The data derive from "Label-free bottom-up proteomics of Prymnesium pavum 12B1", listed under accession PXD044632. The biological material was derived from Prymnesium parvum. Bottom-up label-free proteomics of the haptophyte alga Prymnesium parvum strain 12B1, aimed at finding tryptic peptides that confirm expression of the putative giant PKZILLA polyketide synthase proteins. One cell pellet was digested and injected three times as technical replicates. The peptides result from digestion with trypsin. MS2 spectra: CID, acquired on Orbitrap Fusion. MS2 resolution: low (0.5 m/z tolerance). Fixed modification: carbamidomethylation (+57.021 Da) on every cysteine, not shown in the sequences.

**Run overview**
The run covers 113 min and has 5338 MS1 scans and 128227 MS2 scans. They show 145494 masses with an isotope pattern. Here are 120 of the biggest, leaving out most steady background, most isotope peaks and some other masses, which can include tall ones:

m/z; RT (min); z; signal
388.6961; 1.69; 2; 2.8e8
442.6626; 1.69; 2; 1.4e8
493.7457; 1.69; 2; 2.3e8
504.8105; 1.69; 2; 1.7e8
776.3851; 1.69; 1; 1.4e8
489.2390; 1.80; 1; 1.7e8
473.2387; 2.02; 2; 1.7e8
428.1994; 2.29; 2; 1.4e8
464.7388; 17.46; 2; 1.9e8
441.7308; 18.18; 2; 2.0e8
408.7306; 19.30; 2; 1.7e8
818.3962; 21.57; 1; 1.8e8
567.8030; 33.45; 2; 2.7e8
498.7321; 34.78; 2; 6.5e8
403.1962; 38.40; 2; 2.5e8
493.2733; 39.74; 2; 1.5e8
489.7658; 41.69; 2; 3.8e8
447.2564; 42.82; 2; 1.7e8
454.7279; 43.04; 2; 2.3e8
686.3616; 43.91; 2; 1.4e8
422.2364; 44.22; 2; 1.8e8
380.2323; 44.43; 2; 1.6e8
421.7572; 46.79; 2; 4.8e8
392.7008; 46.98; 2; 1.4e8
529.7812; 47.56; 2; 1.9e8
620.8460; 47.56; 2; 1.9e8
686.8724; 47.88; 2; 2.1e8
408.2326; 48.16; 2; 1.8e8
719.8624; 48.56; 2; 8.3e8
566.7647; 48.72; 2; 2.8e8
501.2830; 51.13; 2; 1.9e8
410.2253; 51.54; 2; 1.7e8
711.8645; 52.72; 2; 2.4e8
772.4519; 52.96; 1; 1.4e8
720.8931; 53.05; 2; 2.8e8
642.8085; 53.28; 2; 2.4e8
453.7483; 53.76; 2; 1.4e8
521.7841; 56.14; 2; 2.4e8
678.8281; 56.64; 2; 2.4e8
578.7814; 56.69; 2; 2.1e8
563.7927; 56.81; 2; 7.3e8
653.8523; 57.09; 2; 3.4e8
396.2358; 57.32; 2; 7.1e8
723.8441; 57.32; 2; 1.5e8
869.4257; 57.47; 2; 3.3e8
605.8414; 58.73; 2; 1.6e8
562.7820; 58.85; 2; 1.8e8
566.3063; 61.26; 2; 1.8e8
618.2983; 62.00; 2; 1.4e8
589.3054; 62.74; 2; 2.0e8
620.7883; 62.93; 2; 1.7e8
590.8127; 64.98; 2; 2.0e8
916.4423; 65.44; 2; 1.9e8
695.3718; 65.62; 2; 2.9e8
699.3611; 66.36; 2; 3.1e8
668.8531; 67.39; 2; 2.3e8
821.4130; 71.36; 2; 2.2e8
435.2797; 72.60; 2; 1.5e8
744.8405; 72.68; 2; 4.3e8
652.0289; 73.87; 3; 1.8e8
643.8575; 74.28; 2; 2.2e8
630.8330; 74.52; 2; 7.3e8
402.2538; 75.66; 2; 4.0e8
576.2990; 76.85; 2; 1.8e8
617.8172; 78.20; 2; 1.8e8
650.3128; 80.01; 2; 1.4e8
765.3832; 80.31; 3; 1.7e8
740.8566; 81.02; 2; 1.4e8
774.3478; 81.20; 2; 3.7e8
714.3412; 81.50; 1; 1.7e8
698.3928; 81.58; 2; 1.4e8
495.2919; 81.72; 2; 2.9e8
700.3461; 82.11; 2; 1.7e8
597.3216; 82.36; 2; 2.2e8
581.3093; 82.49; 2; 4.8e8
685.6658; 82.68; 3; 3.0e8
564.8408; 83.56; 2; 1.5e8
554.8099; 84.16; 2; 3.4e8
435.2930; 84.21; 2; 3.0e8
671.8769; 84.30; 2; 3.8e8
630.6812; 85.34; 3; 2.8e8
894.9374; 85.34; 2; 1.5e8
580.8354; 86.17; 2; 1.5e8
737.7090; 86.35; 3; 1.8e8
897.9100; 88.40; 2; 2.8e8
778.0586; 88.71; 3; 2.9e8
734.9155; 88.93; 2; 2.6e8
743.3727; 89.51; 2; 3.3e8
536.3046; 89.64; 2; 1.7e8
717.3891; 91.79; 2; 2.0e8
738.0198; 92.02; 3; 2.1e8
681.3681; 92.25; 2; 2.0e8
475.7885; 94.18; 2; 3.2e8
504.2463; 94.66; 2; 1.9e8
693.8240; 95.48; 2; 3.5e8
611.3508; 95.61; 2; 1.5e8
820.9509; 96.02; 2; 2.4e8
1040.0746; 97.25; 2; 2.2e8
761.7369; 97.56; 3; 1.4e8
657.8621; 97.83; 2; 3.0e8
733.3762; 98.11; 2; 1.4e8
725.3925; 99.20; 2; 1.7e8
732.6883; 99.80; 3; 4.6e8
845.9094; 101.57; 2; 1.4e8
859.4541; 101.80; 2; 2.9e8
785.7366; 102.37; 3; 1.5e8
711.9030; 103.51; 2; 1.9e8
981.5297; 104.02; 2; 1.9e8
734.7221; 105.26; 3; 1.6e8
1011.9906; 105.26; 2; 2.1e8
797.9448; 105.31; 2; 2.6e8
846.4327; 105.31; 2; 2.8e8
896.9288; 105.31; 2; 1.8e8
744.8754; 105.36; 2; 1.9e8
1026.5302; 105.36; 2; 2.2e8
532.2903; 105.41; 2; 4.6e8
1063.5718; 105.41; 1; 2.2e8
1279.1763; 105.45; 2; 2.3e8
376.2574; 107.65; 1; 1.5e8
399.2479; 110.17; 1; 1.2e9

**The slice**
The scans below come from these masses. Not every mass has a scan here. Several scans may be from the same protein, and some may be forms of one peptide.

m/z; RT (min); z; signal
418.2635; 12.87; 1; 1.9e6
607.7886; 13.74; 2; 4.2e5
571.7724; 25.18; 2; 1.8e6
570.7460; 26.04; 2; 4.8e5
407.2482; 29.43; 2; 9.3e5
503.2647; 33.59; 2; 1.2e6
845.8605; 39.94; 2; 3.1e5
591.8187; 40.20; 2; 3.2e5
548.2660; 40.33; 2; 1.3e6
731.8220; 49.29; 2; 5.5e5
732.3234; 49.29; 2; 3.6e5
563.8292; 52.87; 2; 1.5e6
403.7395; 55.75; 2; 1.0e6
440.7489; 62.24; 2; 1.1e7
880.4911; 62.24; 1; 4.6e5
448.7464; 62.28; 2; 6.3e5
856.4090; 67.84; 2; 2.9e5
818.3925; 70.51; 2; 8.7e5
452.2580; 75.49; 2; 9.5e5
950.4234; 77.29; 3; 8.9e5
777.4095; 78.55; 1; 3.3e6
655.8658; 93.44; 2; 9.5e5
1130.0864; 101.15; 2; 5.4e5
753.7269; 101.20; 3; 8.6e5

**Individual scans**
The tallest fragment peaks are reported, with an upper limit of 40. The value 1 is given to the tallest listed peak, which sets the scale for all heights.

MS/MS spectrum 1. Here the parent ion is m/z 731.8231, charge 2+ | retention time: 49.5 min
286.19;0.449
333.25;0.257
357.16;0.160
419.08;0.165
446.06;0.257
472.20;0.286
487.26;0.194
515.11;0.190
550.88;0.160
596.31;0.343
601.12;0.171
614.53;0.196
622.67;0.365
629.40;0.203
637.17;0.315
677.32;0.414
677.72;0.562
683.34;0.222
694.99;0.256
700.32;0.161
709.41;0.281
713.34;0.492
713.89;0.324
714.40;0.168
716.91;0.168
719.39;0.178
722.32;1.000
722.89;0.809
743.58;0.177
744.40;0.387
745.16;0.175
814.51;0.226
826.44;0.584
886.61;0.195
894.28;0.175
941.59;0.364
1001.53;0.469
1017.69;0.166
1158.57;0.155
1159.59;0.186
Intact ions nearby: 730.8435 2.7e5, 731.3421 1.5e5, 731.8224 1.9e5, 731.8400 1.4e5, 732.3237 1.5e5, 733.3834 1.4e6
Peptide: SMSSEDPDPALGTR (0.90)
From: Uncharacterized protein (AB1Y20_002159, A0AB34JAX2)
Fragment assignments: y3 (333.25), y4 (446.06), y6 (614.53), y8 (826.44), y9 (941.59), y12++ (622.67), b6 (637.17), p-H2O++ (722.32)

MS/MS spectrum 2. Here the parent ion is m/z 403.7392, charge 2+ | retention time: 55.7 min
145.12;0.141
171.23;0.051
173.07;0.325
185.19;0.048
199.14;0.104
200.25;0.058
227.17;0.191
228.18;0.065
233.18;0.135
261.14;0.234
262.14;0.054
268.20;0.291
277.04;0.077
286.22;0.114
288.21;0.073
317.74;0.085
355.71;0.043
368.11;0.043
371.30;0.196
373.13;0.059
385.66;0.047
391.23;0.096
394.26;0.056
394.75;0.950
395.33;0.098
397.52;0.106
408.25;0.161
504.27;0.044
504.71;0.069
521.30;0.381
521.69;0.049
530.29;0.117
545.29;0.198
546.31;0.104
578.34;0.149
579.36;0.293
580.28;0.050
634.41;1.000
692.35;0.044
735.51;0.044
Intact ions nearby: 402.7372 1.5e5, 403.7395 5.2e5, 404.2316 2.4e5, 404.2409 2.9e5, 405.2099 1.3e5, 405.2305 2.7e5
Peptide: ATLLFNK (0.99)
From: Uncharacterized protein (AB1Y20_002159, A0AB34JAX2)
Fragment assignments: y2 (261.14), y3 (408.25), y4 (521.30), y5 (634.41), y5++ (317.74), y6 (735.51), y6++ (368.11), b2 (173.07), b3 (286.22), y3-NH3 (391.23), y4-NH3 (504.27), b3-H2O (268.20), a2 (145.12), a4 (371.30), p-H2O++ (394.75)

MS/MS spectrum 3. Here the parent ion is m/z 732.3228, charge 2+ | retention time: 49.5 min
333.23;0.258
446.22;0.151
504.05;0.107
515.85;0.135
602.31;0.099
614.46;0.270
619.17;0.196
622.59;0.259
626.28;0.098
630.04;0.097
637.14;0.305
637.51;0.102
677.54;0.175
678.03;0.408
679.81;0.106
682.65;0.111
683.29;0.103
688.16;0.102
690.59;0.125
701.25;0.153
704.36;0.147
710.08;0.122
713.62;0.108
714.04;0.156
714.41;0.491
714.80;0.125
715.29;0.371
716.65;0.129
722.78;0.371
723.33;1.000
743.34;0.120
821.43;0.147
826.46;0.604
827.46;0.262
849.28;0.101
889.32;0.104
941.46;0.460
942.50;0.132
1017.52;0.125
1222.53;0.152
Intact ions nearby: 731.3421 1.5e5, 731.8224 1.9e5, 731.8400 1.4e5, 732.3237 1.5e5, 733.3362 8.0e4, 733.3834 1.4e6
Peptide: SMSSEDPDPALGTR selected as M+1 (0.99)
From: Uncharacterized protein (AB1Y20_002159, A0AB34JAX2)
Fragment assignments: y3 (333.23), y4 (446.22), y6 (614.46), y8 (826.46), y9 (941.46), b6 (637.14), b8 (849.28), b10 (1017.52), b5-H2O (504.05), b6-H2O (619.17), p-H2O++ (722.78), y8 isotope (827.46), y9 isotope (942.50)

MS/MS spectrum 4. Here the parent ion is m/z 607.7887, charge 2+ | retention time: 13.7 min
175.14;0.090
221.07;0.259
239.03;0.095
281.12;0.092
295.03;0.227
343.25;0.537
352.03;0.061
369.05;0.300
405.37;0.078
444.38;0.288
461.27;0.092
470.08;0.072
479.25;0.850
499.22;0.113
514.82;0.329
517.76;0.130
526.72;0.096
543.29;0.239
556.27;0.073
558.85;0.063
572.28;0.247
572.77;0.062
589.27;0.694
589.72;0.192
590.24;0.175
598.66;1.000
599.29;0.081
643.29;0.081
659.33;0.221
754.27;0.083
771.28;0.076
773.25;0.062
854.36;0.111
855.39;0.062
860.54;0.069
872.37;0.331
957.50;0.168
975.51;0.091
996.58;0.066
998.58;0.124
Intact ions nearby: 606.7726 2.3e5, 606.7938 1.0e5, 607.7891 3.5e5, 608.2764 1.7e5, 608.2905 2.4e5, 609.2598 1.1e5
Peptide: ADAPSNSGATPAR (0.99)
From: Uncharacterized protein (AB1Y20_012465, A0AB34IHY6)
Fragment assignments: y1 (175.14), y3 (343.25), y4 (444.38), y6 (572.28), y7 (659.33), y8 (773.25), y9 (860.54), y10 (957.50), y10++ (479.25), y11++ (514.82), y12++ (572.77), b6 (556.27), b7 (643.29), b9 (771.28), b10 (872.37), b9-NH3 (754.27), b10-H2O (854.36), p-H2O++ (598.66)

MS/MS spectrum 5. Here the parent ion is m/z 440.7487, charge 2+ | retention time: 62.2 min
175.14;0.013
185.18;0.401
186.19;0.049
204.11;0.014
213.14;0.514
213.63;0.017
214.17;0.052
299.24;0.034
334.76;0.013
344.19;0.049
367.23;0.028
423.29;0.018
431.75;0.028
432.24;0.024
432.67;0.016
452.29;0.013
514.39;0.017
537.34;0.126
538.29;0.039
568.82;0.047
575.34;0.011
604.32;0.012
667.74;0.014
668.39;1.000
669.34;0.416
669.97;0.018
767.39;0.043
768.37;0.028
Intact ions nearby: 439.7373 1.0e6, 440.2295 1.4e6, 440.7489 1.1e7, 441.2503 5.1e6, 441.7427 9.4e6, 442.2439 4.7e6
Peptide: IVMGLYGK (0.99)
From: Peptidyl-prolyl cis-trans isomerase (AB1Y20_005971, A0AB34J0D2)
Fragment assignments: y3 (367.23), y5 (537.34), y6 (668.39), y7 (767.39), b2 (213.14), b3 (344.19), a2 (185.18), p-H2O++ (431.75), y5 isotope (538.29), y6 isotope (669.34)

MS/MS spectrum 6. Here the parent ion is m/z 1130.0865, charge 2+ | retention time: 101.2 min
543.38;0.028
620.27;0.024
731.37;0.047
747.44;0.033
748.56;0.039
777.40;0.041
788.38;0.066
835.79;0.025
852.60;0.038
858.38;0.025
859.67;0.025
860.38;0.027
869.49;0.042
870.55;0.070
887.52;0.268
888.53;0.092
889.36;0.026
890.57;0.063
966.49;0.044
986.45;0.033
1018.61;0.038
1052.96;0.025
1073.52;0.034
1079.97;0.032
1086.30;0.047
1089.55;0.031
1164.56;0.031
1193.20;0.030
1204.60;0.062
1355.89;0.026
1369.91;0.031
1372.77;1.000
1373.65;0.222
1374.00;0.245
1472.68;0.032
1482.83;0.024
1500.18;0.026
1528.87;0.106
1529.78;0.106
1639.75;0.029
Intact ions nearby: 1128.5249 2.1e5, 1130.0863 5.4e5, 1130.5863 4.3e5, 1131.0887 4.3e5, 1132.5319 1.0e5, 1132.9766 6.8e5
Peptide: LVDQFQGVPADAQLQQFVQK (0.99)
From: Thioredoxin domain-containing protein (AB1Y20_004768, A0AB34J036)
Fragment assignments: y6 (777.40), y7 (890.57), y8 (1018.61), y9 (1089.55), y10 (1204.60), y12 (1372.77), y14 (1528.87), y19++ (1073.52), b6 (731.37), b7 (788.38), b8 (887.52), b14 (1482.83), b8-H2O (869.49), b8-NH3 (870.55), b8 isotope (888.53), y12 isotope (1373.65), y14 isotope (1529.78)

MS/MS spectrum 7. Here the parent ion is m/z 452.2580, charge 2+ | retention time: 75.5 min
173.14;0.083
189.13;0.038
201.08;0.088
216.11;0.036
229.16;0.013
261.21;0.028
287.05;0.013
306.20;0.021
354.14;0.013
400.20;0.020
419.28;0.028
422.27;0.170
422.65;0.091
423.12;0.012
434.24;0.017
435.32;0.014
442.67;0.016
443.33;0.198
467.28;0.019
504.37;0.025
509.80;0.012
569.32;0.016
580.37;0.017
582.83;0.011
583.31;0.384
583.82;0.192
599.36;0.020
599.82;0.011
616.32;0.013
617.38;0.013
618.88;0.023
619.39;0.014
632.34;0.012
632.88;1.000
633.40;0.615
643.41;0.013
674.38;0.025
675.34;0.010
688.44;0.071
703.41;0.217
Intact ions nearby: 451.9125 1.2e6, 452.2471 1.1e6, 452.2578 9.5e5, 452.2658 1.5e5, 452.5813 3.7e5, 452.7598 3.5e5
Peptide: SLSELLGGK (0.15); LSESLLNK (0.10); anything else (0.75)
From: TOG domain-containing protein (AB1Y20_001981, A0AB34J849), if the peptide is right
Fragment assignments for the first candidate: y3 (261.21), y7 (703.41), b2 (201.08), a2 (173.14), p-H2O++ (443.33)

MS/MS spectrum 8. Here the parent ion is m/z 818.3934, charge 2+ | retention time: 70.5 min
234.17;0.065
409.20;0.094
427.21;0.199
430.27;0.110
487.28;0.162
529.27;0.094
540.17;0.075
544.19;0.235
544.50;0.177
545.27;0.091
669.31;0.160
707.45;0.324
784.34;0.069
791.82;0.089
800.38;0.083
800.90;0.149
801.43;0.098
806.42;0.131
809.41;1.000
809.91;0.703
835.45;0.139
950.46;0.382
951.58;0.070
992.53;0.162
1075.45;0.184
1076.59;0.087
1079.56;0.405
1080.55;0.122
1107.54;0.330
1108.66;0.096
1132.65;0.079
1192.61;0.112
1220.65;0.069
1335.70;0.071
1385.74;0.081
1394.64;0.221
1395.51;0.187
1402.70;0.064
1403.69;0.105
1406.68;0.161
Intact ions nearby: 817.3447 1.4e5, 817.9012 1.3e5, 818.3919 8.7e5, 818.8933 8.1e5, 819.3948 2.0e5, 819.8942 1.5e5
Peptide: QLSDLEDQYGGPVSK (0.99)
From: Uncharacterized protein (AB1Y20_002159, A0AB34JAX2)
Fragment assignments: y2 (234.17), y4 (430.27), y5 (487.28), y6 (544.19), y7 (707.45), y8 (835.45), y9 (950.46), y10 (1079.56), y11 (1192.61), y13 (1394.64), b7 (801.43), b13 (1402.70), y8-H2O++ (409.20), b4-NH3 (427.21), b6-NH3 (669.31), b7-NH3 (784.34), b9-NH3 (1075.45), b10-NH3 (1132.65), a5 (529.27), p-H2O++ (809.41), y9 isotope (951.58), b9-NH3 isotope (1076.59), y10 isotope (1080.55), y13 isotope (1395.51)

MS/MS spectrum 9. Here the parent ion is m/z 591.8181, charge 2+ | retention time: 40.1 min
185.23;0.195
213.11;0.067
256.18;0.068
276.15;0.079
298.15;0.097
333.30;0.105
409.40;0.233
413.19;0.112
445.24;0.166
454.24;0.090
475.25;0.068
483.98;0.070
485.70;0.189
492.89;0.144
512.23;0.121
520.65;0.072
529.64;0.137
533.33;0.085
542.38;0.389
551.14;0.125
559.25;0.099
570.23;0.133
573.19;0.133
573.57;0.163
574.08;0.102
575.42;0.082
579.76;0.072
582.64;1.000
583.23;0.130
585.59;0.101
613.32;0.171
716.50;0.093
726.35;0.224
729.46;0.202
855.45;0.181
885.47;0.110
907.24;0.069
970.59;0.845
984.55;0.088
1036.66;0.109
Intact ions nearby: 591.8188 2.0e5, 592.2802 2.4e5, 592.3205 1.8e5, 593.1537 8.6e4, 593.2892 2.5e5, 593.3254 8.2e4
Peptide: VIDELTVHEK (0.99)
From: Uncharacterized protein (AB1Y20_002159, A0AB34JAX2)
Fragment assignments: y2 (276.15), y3 (413.19), y4 (512.23), y5 (613.32), y6 (726.35), y7 (855.45), y8 (970.59), y8++ (485.70), y9++ (542.38), b2 (213.11), b5 (570.23), b8++ (454.24), b9 (1036.66), y5-H2O++ (298.15), a2 (185.23), p-H2O++ (582.64)

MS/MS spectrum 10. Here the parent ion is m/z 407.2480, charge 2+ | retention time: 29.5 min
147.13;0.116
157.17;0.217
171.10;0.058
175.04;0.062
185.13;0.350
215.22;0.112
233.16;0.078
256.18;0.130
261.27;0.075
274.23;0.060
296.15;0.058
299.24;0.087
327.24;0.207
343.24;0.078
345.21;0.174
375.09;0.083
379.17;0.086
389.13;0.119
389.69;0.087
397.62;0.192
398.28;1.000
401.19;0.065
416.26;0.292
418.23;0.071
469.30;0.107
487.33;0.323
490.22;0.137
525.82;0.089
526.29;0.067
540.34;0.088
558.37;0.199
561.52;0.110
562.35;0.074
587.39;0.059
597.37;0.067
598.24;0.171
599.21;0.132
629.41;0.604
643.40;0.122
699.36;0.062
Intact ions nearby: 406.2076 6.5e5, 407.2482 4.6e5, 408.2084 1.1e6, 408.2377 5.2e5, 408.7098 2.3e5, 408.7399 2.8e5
Peptide: ALAAAAAVR (0.99)
From: TOG domain-containing protein (AB1Y20_001981, A0AB34J849)
Fragment assignments: y1 (175.04), y2 (274.23), y3 (345.21), y4 (416.26), y5 (487.33), y6 (558.37), y7 (629.41), b2 (185.13), b3 (256.18), b6 (469.30), b7 (540.34), a4 (299.24), a2 or y1-H2O (157.17), b4 or y3-H2O (327.24)

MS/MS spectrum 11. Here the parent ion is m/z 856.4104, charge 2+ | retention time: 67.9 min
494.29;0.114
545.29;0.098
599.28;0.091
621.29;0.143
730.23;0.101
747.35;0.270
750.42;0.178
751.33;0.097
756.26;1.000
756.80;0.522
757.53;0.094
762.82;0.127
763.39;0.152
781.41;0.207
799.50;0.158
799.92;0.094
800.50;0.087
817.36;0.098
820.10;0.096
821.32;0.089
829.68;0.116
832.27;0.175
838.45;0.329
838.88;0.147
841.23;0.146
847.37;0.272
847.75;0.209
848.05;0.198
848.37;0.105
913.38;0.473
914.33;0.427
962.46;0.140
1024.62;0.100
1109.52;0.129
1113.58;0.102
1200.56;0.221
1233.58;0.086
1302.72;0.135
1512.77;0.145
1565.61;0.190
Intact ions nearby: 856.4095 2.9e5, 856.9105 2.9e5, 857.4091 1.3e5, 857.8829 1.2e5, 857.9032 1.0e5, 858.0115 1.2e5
Peptide: LSPLTSTVYECQGEK (0.99)
From: Receptor ligand binding region domain-containing protein (AB1Y20_011204, A0AB34ILX1)
Fragment assignments: y5 (621.29), y6 (750.42), y7 (913.38), y9 (1113.58), y10 (1200.56), y13++ (756.26), y14++ (799.92), b6 (599.28), b8 (799.50), b9 (962.46), b14 (1565.61), y13-H2O++ (747.35), b5-H2O (494.29), b8-H2O (781.41), b11-H2O (1233.58), p-H2O++ (847.37), y6 isotope (751.33)

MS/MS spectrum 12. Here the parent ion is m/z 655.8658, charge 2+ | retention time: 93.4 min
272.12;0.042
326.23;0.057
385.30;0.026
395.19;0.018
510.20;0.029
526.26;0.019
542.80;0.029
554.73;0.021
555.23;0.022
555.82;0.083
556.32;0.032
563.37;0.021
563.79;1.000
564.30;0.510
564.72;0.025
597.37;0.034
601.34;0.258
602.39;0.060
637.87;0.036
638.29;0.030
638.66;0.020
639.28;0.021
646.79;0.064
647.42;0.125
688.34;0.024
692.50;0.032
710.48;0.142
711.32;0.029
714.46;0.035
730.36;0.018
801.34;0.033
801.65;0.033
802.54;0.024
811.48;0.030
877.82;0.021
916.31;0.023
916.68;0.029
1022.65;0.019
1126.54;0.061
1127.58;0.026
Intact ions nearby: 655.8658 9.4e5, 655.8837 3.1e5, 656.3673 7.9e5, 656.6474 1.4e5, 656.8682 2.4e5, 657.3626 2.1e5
Peptide: ALPLDSLPESLR (0.90)
From: TOG domain-containing protein (AB1Y20_001981, A0AB34J849)
Fragment assignments: y5 (601.34), y6 (714.46), y7 (801.34), y8 (916.68), y10 (1126.54), y10++ (563.79), b5 (510.20), b6 (597.37), b7 (710.48), b7-H2O (692.50), y5 isotope (602.39), b7 isotope (711.32), y10 isotope (1127.58)

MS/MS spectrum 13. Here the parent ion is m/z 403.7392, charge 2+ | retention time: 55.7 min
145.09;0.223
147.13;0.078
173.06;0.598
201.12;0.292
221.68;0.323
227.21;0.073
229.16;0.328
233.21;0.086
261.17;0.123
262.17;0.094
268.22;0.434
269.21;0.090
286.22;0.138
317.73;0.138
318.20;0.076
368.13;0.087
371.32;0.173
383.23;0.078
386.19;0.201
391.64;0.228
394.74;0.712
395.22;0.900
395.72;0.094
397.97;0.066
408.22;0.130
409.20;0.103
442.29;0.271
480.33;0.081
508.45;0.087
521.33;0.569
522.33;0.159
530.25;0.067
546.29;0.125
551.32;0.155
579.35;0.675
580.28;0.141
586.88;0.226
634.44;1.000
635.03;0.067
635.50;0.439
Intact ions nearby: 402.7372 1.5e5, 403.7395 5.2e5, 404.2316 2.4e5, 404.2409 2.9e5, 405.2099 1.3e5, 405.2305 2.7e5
The same precursor as scan 2 and at about the same time. Recurring here: scan 2's b2, b3, y2, y3, y4, y5 and y5++.
Peptide: ATLLFNK (0.99)
From: Uncharacterized protein (AB1Y20_002159, A0AB34JAX2)
Fragment assignments: y1 (147.13), y2 (261.17), y3 (408.22), y4 (521.33), y5 (634.44), y5++ (317.73), b2 (173.06), b3 (286.22), b5 (546.29), b3-H2O (268.22), a2 (145.09), a4 (371.32), p-H2O++ (395.22), y4 isotope (522.33)

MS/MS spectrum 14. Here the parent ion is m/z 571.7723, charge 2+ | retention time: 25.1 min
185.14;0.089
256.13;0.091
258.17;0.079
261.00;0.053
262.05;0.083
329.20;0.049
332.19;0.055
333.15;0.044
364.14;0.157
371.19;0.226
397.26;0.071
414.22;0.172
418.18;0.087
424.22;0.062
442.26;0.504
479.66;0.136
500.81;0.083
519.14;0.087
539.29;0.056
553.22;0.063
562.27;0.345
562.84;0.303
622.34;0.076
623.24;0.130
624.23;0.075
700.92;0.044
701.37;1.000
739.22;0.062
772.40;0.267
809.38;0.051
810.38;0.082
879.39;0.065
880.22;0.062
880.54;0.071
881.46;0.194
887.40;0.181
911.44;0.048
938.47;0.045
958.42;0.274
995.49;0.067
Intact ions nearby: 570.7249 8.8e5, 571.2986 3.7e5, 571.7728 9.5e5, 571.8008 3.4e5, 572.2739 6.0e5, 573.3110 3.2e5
Peptide: LAADAPADGEGR (0.99)
From: Thioredoxin domain-containing protein (AB1Y20_004768, A0AB34J036)
Fragment assignments: y4 (418.18), y7 (701.37), y8 (772.40), y9 (887.40), y10 (958.42), y10++ (479.66), b2 (185.14), b3 (256.13), b4 (371.19), b5 (442.26), b6 (539.29), b10 (911.44), b5-H2O (424.22), a5 (414.22), p-H2O++ (562.84)

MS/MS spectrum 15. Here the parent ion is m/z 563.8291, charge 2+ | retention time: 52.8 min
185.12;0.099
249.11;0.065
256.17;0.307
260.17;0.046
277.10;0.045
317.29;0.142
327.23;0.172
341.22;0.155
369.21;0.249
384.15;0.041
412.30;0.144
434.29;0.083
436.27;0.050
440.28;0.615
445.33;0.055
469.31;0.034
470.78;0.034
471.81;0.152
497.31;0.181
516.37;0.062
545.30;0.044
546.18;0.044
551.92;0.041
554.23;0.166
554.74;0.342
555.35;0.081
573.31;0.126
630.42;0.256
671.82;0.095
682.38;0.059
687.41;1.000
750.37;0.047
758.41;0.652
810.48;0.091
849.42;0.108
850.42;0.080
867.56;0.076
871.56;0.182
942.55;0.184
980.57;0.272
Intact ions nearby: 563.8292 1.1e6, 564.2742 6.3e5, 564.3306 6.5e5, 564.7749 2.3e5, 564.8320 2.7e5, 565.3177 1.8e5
Peptide: AIALAGGGAQGLK (0.99)
From: Thioredoxin domain-containing protein (AB1Y20_004768, A0AB34J036)
Fragment assignments: y2 (260.17), y3 (317.29), y4 (445.33), y5 (516.37), y6 (573.31), y7 (630.42), y8 (687.41), y9 (758.41), y10 (871.56), y10++ (436.27), y11 (942.55), y11++ (471.81), b2 (185.12), b3 (256.17), b4 (369.21), b5 (440.28), b6 (497.31), b7 (554.23), b9 (682.38), b10 (810.48), b11 (867.56), b12 (980.57), b11-H2O (849.42), a4 (341.22), a5 (412.30), a6 (469.31), p-H2O++ (554.74)

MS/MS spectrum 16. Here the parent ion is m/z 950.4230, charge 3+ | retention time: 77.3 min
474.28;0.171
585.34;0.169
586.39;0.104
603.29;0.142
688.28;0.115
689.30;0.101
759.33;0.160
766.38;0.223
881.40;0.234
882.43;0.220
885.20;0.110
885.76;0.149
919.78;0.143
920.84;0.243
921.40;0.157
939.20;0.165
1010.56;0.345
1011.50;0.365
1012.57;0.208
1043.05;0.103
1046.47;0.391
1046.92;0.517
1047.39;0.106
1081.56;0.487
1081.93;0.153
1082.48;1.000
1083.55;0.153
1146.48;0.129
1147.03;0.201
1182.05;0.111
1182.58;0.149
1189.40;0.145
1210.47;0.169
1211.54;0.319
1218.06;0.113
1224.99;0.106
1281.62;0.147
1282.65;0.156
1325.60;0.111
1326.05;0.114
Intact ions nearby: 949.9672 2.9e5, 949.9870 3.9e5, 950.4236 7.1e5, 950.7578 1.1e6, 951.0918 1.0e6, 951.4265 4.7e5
Peptide: LSTDAAEAPRPSDGAEAEAEDYEAEVR (0.90)
From: TOG domain-containing protein (AB1Y20_001981, A0AB34J849)
Fragment assignments: y4 (474.28), y5 (603.29), y6 (766.38), y7 (881.40), y8 (1010.56), y9 (1081.56), y10 (1210.47), y11 (1281.62), y19++ (1046.47), y20++ (1081.93), y21++ (1146.48), b7 (688.28), b8 (759.33), b18++ (885.20), b19++ (920.84), y5-H2O (585.34)

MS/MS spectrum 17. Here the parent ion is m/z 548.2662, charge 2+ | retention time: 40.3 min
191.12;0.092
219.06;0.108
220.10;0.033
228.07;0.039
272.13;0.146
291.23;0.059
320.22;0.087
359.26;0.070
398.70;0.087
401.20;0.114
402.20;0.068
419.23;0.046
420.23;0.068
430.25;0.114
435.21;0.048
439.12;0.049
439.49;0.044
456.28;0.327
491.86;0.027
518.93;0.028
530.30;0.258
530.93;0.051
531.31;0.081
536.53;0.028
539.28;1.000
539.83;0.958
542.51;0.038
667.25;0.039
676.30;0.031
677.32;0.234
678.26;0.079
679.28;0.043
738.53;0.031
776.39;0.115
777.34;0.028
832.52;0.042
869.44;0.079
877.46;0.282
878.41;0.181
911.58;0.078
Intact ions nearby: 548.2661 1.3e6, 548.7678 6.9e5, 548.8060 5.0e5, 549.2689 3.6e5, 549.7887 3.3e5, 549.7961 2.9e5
Peptide: AFTVEGAEGSK (0.99)
From: Thioredoxin domain-containing protein (AB1Y20_004768, A0AB34J036)
Fragment assignments: y3 (291.23), y4 (420.23), y7 (677.32), y8 (776.39), y9 (877.46), b2 (219.06), b3 (320.22), b4 (419.23), b7 (676.30), y9-H2O++ (430.25), b4-H2O (401.20), a2 (191.12), b5-H2O or y6-H2O (530.30), p-H2O++ (539.28), y7 isotope (678.26), y8 isotope (777.34), y9 isotope (878.41)

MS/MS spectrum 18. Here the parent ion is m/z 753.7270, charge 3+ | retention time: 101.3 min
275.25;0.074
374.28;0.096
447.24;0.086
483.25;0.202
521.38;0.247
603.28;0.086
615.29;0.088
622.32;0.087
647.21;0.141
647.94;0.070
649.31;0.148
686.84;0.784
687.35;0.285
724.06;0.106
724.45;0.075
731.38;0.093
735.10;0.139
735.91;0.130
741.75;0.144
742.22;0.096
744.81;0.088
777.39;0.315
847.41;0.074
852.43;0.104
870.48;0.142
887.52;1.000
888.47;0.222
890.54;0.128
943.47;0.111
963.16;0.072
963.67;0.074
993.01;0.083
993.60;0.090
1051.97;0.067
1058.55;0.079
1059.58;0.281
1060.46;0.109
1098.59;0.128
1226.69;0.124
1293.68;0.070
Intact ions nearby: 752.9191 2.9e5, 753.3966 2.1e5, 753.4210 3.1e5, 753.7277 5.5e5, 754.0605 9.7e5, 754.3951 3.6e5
Same neutral mass as scan 6, at another charge and at about the same time. Shared peaks include that scan's b6, b8, y6 and y7.
Peptide: LVDQFQGVPADAQLQQFVQK (0.99)
From: Thioredoxin domain-containing protein (AB1Y20_004768, A0AB34J036)
Fragment assignments: y2 (275.25), y3 (374.28), y4 (521.38), y5 (649.31), y6 (777.39), y7 (890.54), y12++ (686.84), b5 (603.28), b6 (731.38), b8 (887.52), b14++ (741.75), b17++ (943.47), b18++ (993.01), b8 isotope (888.47)

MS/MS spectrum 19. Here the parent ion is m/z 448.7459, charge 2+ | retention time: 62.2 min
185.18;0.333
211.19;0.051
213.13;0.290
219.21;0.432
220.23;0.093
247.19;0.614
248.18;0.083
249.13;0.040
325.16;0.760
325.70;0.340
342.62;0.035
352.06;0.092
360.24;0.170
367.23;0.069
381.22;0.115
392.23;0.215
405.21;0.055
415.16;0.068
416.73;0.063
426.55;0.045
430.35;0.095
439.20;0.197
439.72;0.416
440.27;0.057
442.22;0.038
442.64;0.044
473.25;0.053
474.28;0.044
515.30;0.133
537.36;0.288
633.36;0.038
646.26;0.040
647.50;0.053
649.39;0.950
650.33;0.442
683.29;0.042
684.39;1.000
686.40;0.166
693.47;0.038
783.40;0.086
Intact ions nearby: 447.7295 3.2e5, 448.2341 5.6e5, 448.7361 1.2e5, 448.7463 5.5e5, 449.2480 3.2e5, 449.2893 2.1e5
Against scan 5, the neutral mass is about 15.99 Da heavier. The peaks in common include that scan's b2, y3 and y5. Shifted by that mass: scan 5's b3 to 360.24, y6 to 684.39, y7 to 783.40.
Peptide: IVM[+15.9949]GLYGK (0.99)
From: Peptidyl-prolyl cis-trans isomerase (AB1Y20_005971, A0AB34J0D2)
Fragment assignments: y3 (367.23), y5 (537.36), y6 (684.39), y6++ (342.62), y7 (783.40), y7++ (392.23), b2 (213.13), b3 (360.24), b6 (693.47), a2 (185.18), p-H2O++ (439.72)

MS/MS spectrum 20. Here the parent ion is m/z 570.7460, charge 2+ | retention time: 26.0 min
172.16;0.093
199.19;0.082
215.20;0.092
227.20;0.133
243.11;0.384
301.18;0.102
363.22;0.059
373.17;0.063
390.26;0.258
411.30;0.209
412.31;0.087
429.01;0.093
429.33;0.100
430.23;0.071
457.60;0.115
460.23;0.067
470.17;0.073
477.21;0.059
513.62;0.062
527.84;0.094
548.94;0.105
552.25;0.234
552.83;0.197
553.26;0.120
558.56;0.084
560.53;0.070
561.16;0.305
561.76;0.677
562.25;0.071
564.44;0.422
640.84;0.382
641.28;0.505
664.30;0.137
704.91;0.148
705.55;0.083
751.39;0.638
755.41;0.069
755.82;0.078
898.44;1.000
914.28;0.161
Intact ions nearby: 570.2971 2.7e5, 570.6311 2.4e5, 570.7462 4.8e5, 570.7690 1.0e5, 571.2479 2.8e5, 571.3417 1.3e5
Peptide: NGAFSDDASTR (0.99)
From: TOG domain-containing protein (AB1Y20_001981, A0AB34J849)
Fragment assignments: y3 (363.22), y6 (664.30), y7 (751.39), y8 (898.44), b2 (172.16), b3 (243.11), b4 (390.26), b5 (477.21), b4-NH3 (373.17), b5-NH3 (460.23), a3 (215.20), p-H2O++ (561.76)

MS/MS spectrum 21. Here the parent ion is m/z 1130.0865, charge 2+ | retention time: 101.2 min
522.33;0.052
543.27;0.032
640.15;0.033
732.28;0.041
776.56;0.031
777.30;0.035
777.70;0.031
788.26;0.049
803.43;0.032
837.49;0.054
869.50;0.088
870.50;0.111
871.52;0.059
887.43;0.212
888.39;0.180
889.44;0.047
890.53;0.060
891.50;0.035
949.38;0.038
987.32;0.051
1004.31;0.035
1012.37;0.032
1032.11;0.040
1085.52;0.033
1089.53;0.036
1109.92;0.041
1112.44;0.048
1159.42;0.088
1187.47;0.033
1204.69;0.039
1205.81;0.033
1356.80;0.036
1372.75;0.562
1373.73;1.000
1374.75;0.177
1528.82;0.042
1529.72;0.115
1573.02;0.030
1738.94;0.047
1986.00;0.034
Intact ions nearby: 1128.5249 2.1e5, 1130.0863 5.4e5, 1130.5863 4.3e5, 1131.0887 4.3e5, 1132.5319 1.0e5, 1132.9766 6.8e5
The same precursor as scan 6 and at about the same time. Shared peaks include scan 6's b8, y6, y7, y9, y10, y12 and y14.
Peptide: LVDQFQGVPADAQLQQFVQK (0.90)
From: Thioredoxin domain-containing protein (AB1Y20_004768, A0AB34J036)
Fragment assignments: y6 (777.30), y7 (890.53), y9 (1089.53), y10 (1204.69), y12 (1372.75), y14 (1528.82), b8 (887.43), b16 (1738.94), b8-H2O (869.50), b8-NH3 (870.50), b8-NH3 isotope (871.52), y7 isotope (891.50), y10 isotope (1205.81)

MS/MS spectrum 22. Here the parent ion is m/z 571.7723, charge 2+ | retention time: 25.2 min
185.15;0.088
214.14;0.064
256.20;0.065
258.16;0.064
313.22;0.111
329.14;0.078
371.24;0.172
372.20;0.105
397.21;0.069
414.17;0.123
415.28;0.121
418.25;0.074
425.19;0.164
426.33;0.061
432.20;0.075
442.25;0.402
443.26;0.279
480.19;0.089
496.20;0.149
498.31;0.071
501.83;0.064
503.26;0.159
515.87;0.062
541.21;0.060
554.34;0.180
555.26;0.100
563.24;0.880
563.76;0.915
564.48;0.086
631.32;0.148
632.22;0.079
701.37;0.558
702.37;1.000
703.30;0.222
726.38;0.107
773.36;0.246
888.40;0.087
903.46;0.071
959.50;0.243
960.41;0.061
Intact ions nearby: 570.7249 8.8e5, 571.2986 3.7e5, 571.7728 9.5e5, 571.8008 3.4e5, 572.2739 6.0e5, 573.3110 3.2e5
Same precursor as scan 14 and at about the same time. Shared peaks include scan 14's b2, b3, b4, b5, y4 and y7.
Peptide: LAADAPADGEGR (0.90)
From: Thioredoxin domain-containing protein (AB1Y20_004768, A0AB34J036)
Fragment assignments: y4 (418.25), y7 (701.37), y10++ (480.19), b2 (185.15), b3 (256.20), b4 (371.24), b5 (442.25), y2-H2O (214.14), a5 (414.17), p-H2O++ (563.24), p-NH3++ (563.76)

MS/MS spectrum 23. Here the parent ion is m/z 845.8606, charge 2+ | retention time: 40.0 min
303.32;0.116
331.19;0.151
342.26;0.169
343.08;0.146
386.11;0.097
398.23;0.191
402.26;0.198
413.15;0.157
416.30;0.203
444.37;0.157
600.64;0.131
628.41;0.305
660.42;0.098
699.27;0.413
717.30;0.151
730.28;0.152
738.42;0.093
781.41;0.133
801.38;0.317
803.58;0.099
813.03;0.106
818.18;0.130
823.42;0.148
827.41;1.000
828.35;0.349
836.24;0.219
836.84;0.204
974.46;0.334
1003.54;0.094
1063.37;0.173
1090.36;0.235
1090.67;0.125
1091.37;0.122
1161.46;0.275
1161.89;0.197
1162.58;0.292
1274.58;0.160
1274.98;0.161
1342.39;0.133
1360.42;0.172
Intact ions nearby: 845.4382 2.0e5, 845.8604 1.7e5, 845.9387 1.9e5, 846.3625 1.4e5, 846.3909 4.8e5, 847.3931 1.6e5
Peptide: DAAADSSVCDAPEAPSK (0.90)
From: Uncharacterized protein (AB1Y20_012465, A0AB34IHY6)
Fragment assignments: y3 (331.19), y4 (402.26), y6 (628.41), y7 (699.27), y9 (974.46), b8 (717.30), b11 (1063.37), b14 (1360.42), p-H2O++ (836.84)

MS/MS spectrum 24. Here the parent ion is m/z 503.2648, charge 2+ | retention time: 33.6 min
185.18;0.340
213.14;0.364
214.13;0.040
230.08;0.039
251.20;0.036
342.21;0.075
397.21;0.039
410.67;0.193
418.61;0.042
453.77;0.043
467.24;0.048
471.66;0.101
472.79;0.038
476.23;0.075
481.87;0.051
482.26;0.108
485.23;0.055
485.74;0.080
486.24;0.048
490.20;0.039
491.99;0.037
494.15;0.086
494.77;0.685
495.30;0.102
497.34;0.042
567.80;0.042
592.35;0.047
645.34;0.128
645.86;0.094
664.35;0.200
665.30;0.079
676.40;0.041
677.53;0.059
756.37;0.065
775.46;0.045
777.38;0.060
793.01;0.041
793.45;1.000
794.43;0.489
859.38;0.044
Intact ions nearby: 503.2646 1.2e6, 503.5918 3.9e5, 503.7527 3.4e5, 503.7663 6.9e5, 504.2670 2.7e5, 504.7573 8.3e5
Peptide: VIEGM[+15.9949]DVVK (0.99)
From: Peptidyl-prolyl cis-trans isomerase (AB1Y20_005971, A0AB34J0D2)
Fragment assignments: y6 (664.35), y7 (793.45), y7++ (397.21), y8++ (453.77), b2 (213.14), b3 (342.21), b8 (859.38), y7-H2O (775.46), a2 (185.18), p-H2O++ (494.15), y6 isotope (665.30), y7 isotope (794.43)

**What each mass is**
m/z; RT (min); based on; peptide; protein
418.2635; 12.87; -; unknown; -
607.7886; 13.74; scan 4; ADAPSNSGATPAR; Uncharacterized protein (A0AB34IHY6)
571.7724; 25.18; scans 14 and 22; LAADAPADGEGR; Thioredoxin domain-containing protein (A0AB34J036)
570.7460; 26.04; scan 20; NGAFSDDASTR; TOG domain-containing protein (A0AB34J849)
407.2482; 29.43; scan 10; ALAAAAAVR; TOG domain-containing protein (A0AB34J849)
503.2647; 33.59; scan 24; VIEGM[+15.9949]DVVK; Peptidyl-prolyl cis-trans isomerase (A0AB34J0D2)
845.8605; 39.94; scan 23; DAAADSSVCDAPEAPSK; Uncharacterized protein (A0AB34IHY6)
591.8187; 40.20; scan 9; VIDELTVHEK; Uncharacterized protein (A0AB34JAX2)
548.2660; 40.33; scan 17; AFTVEGAEGSK; Thioredoxin domain-containing protein (A0AB34J036)
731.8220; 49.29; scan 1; SMSSEDPDPALGTR; Uncharacterized protein (A0AB34JAX2)
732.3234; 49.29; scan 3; SMSSEDPDPALGTR selected as M+1; Uncharacterized protein (A0AB34JAX2)
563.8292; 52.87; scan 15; AIALAGGGAQGLK; Thioredoxin domain-containing protein (A0AB34J036)
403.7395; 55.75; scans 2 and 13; ATLLFNK; Uncharacterized protein (A0AB34JAX2)
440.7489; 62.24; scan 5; IVMGLYGK; Peptidyl-prolyl cis-trans isomerase (A0AB34J0D2)
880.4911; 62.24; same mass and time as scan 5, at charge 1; IVMGLYGK; Peptidyl-prolyl cis-trans isomerase (A0AB34J0D2)
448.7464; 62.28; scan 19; IVM[+15.9949]GLYGK; Peptidyl-prolyl cis-trans isomerase (A0AB34J0D2)
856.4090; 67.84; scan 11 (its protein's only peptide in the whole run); LSPLTSTVYECQGEK; Receptor ligand binding region domain-containing protein (A0AB34ILX1) (rests on one peptide)
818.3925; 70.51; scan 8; QLSDLEDQYGGPVSK; Uncharacterized protein (A0AB34JAX2)
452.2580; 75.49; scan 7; SLSELLGGK (only a guess); TOG domain-containing protein (A0AB34J849), if the peptide is right
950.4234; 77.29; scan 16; LSTDAAEAPRPSDGAEAEAEDYEAEVR; TOG domain-containing protein (A0AB34J849)
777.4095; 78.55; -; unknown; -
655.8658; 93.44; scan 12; ALPLDSLPESLR; TOG domain-containing protein (A0AB34J849)
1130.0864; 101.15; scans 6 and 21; LVDQFQGVPADAQLQQFVQK; Thioredoxin domain-containing protein (A0AB34J036)
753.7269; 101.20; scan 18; LVDQFQGVPADAQLQQFVQK; Thioredoxin domain-containing protein (A0AB34J036)

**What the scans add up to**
- Scans 1, 2, 3, 8, 9 and 13: 4 peptides of Uncharacterized protein (AB1Y20_002159, A0AB34JAX2). These scans cover residues 33-46, 157-178 and 202-211 of its 321 residues.
- Scans 4 and 23: 2 peptides of Uncharacterized protein (AB1Y20_012465, A0AB34IHY6). These scans cover residues 118-134 and 788-800 of its 1396 residues.
- Scans 5, 19 and 24: 2 peptides of Peptidyl-prolyl cis-trans isomerase (AB1Y20_005971, A0AB34J0D2). These scans cover residues 40-47 and 159-167 of its 205 residues.
- Scans 6, 14, 15, 17, 18, 21 and 22: 4 peptides of Thioredoxin domain-containing protein (AB1Y20_004768, A0AB34J036). These scans cover residues 135-167, 247-258 and 306-316 of its 349 residues.
- Scans 10, 12, 16 and 20: 4 peptides of TOG domain-containing protein (AB1Y20_001981, A0AB34J849). These scans cover residues 592-603, 721-731, 786-812 and 1163-1171 of its 2696 residues. Scan 7 may belong here too.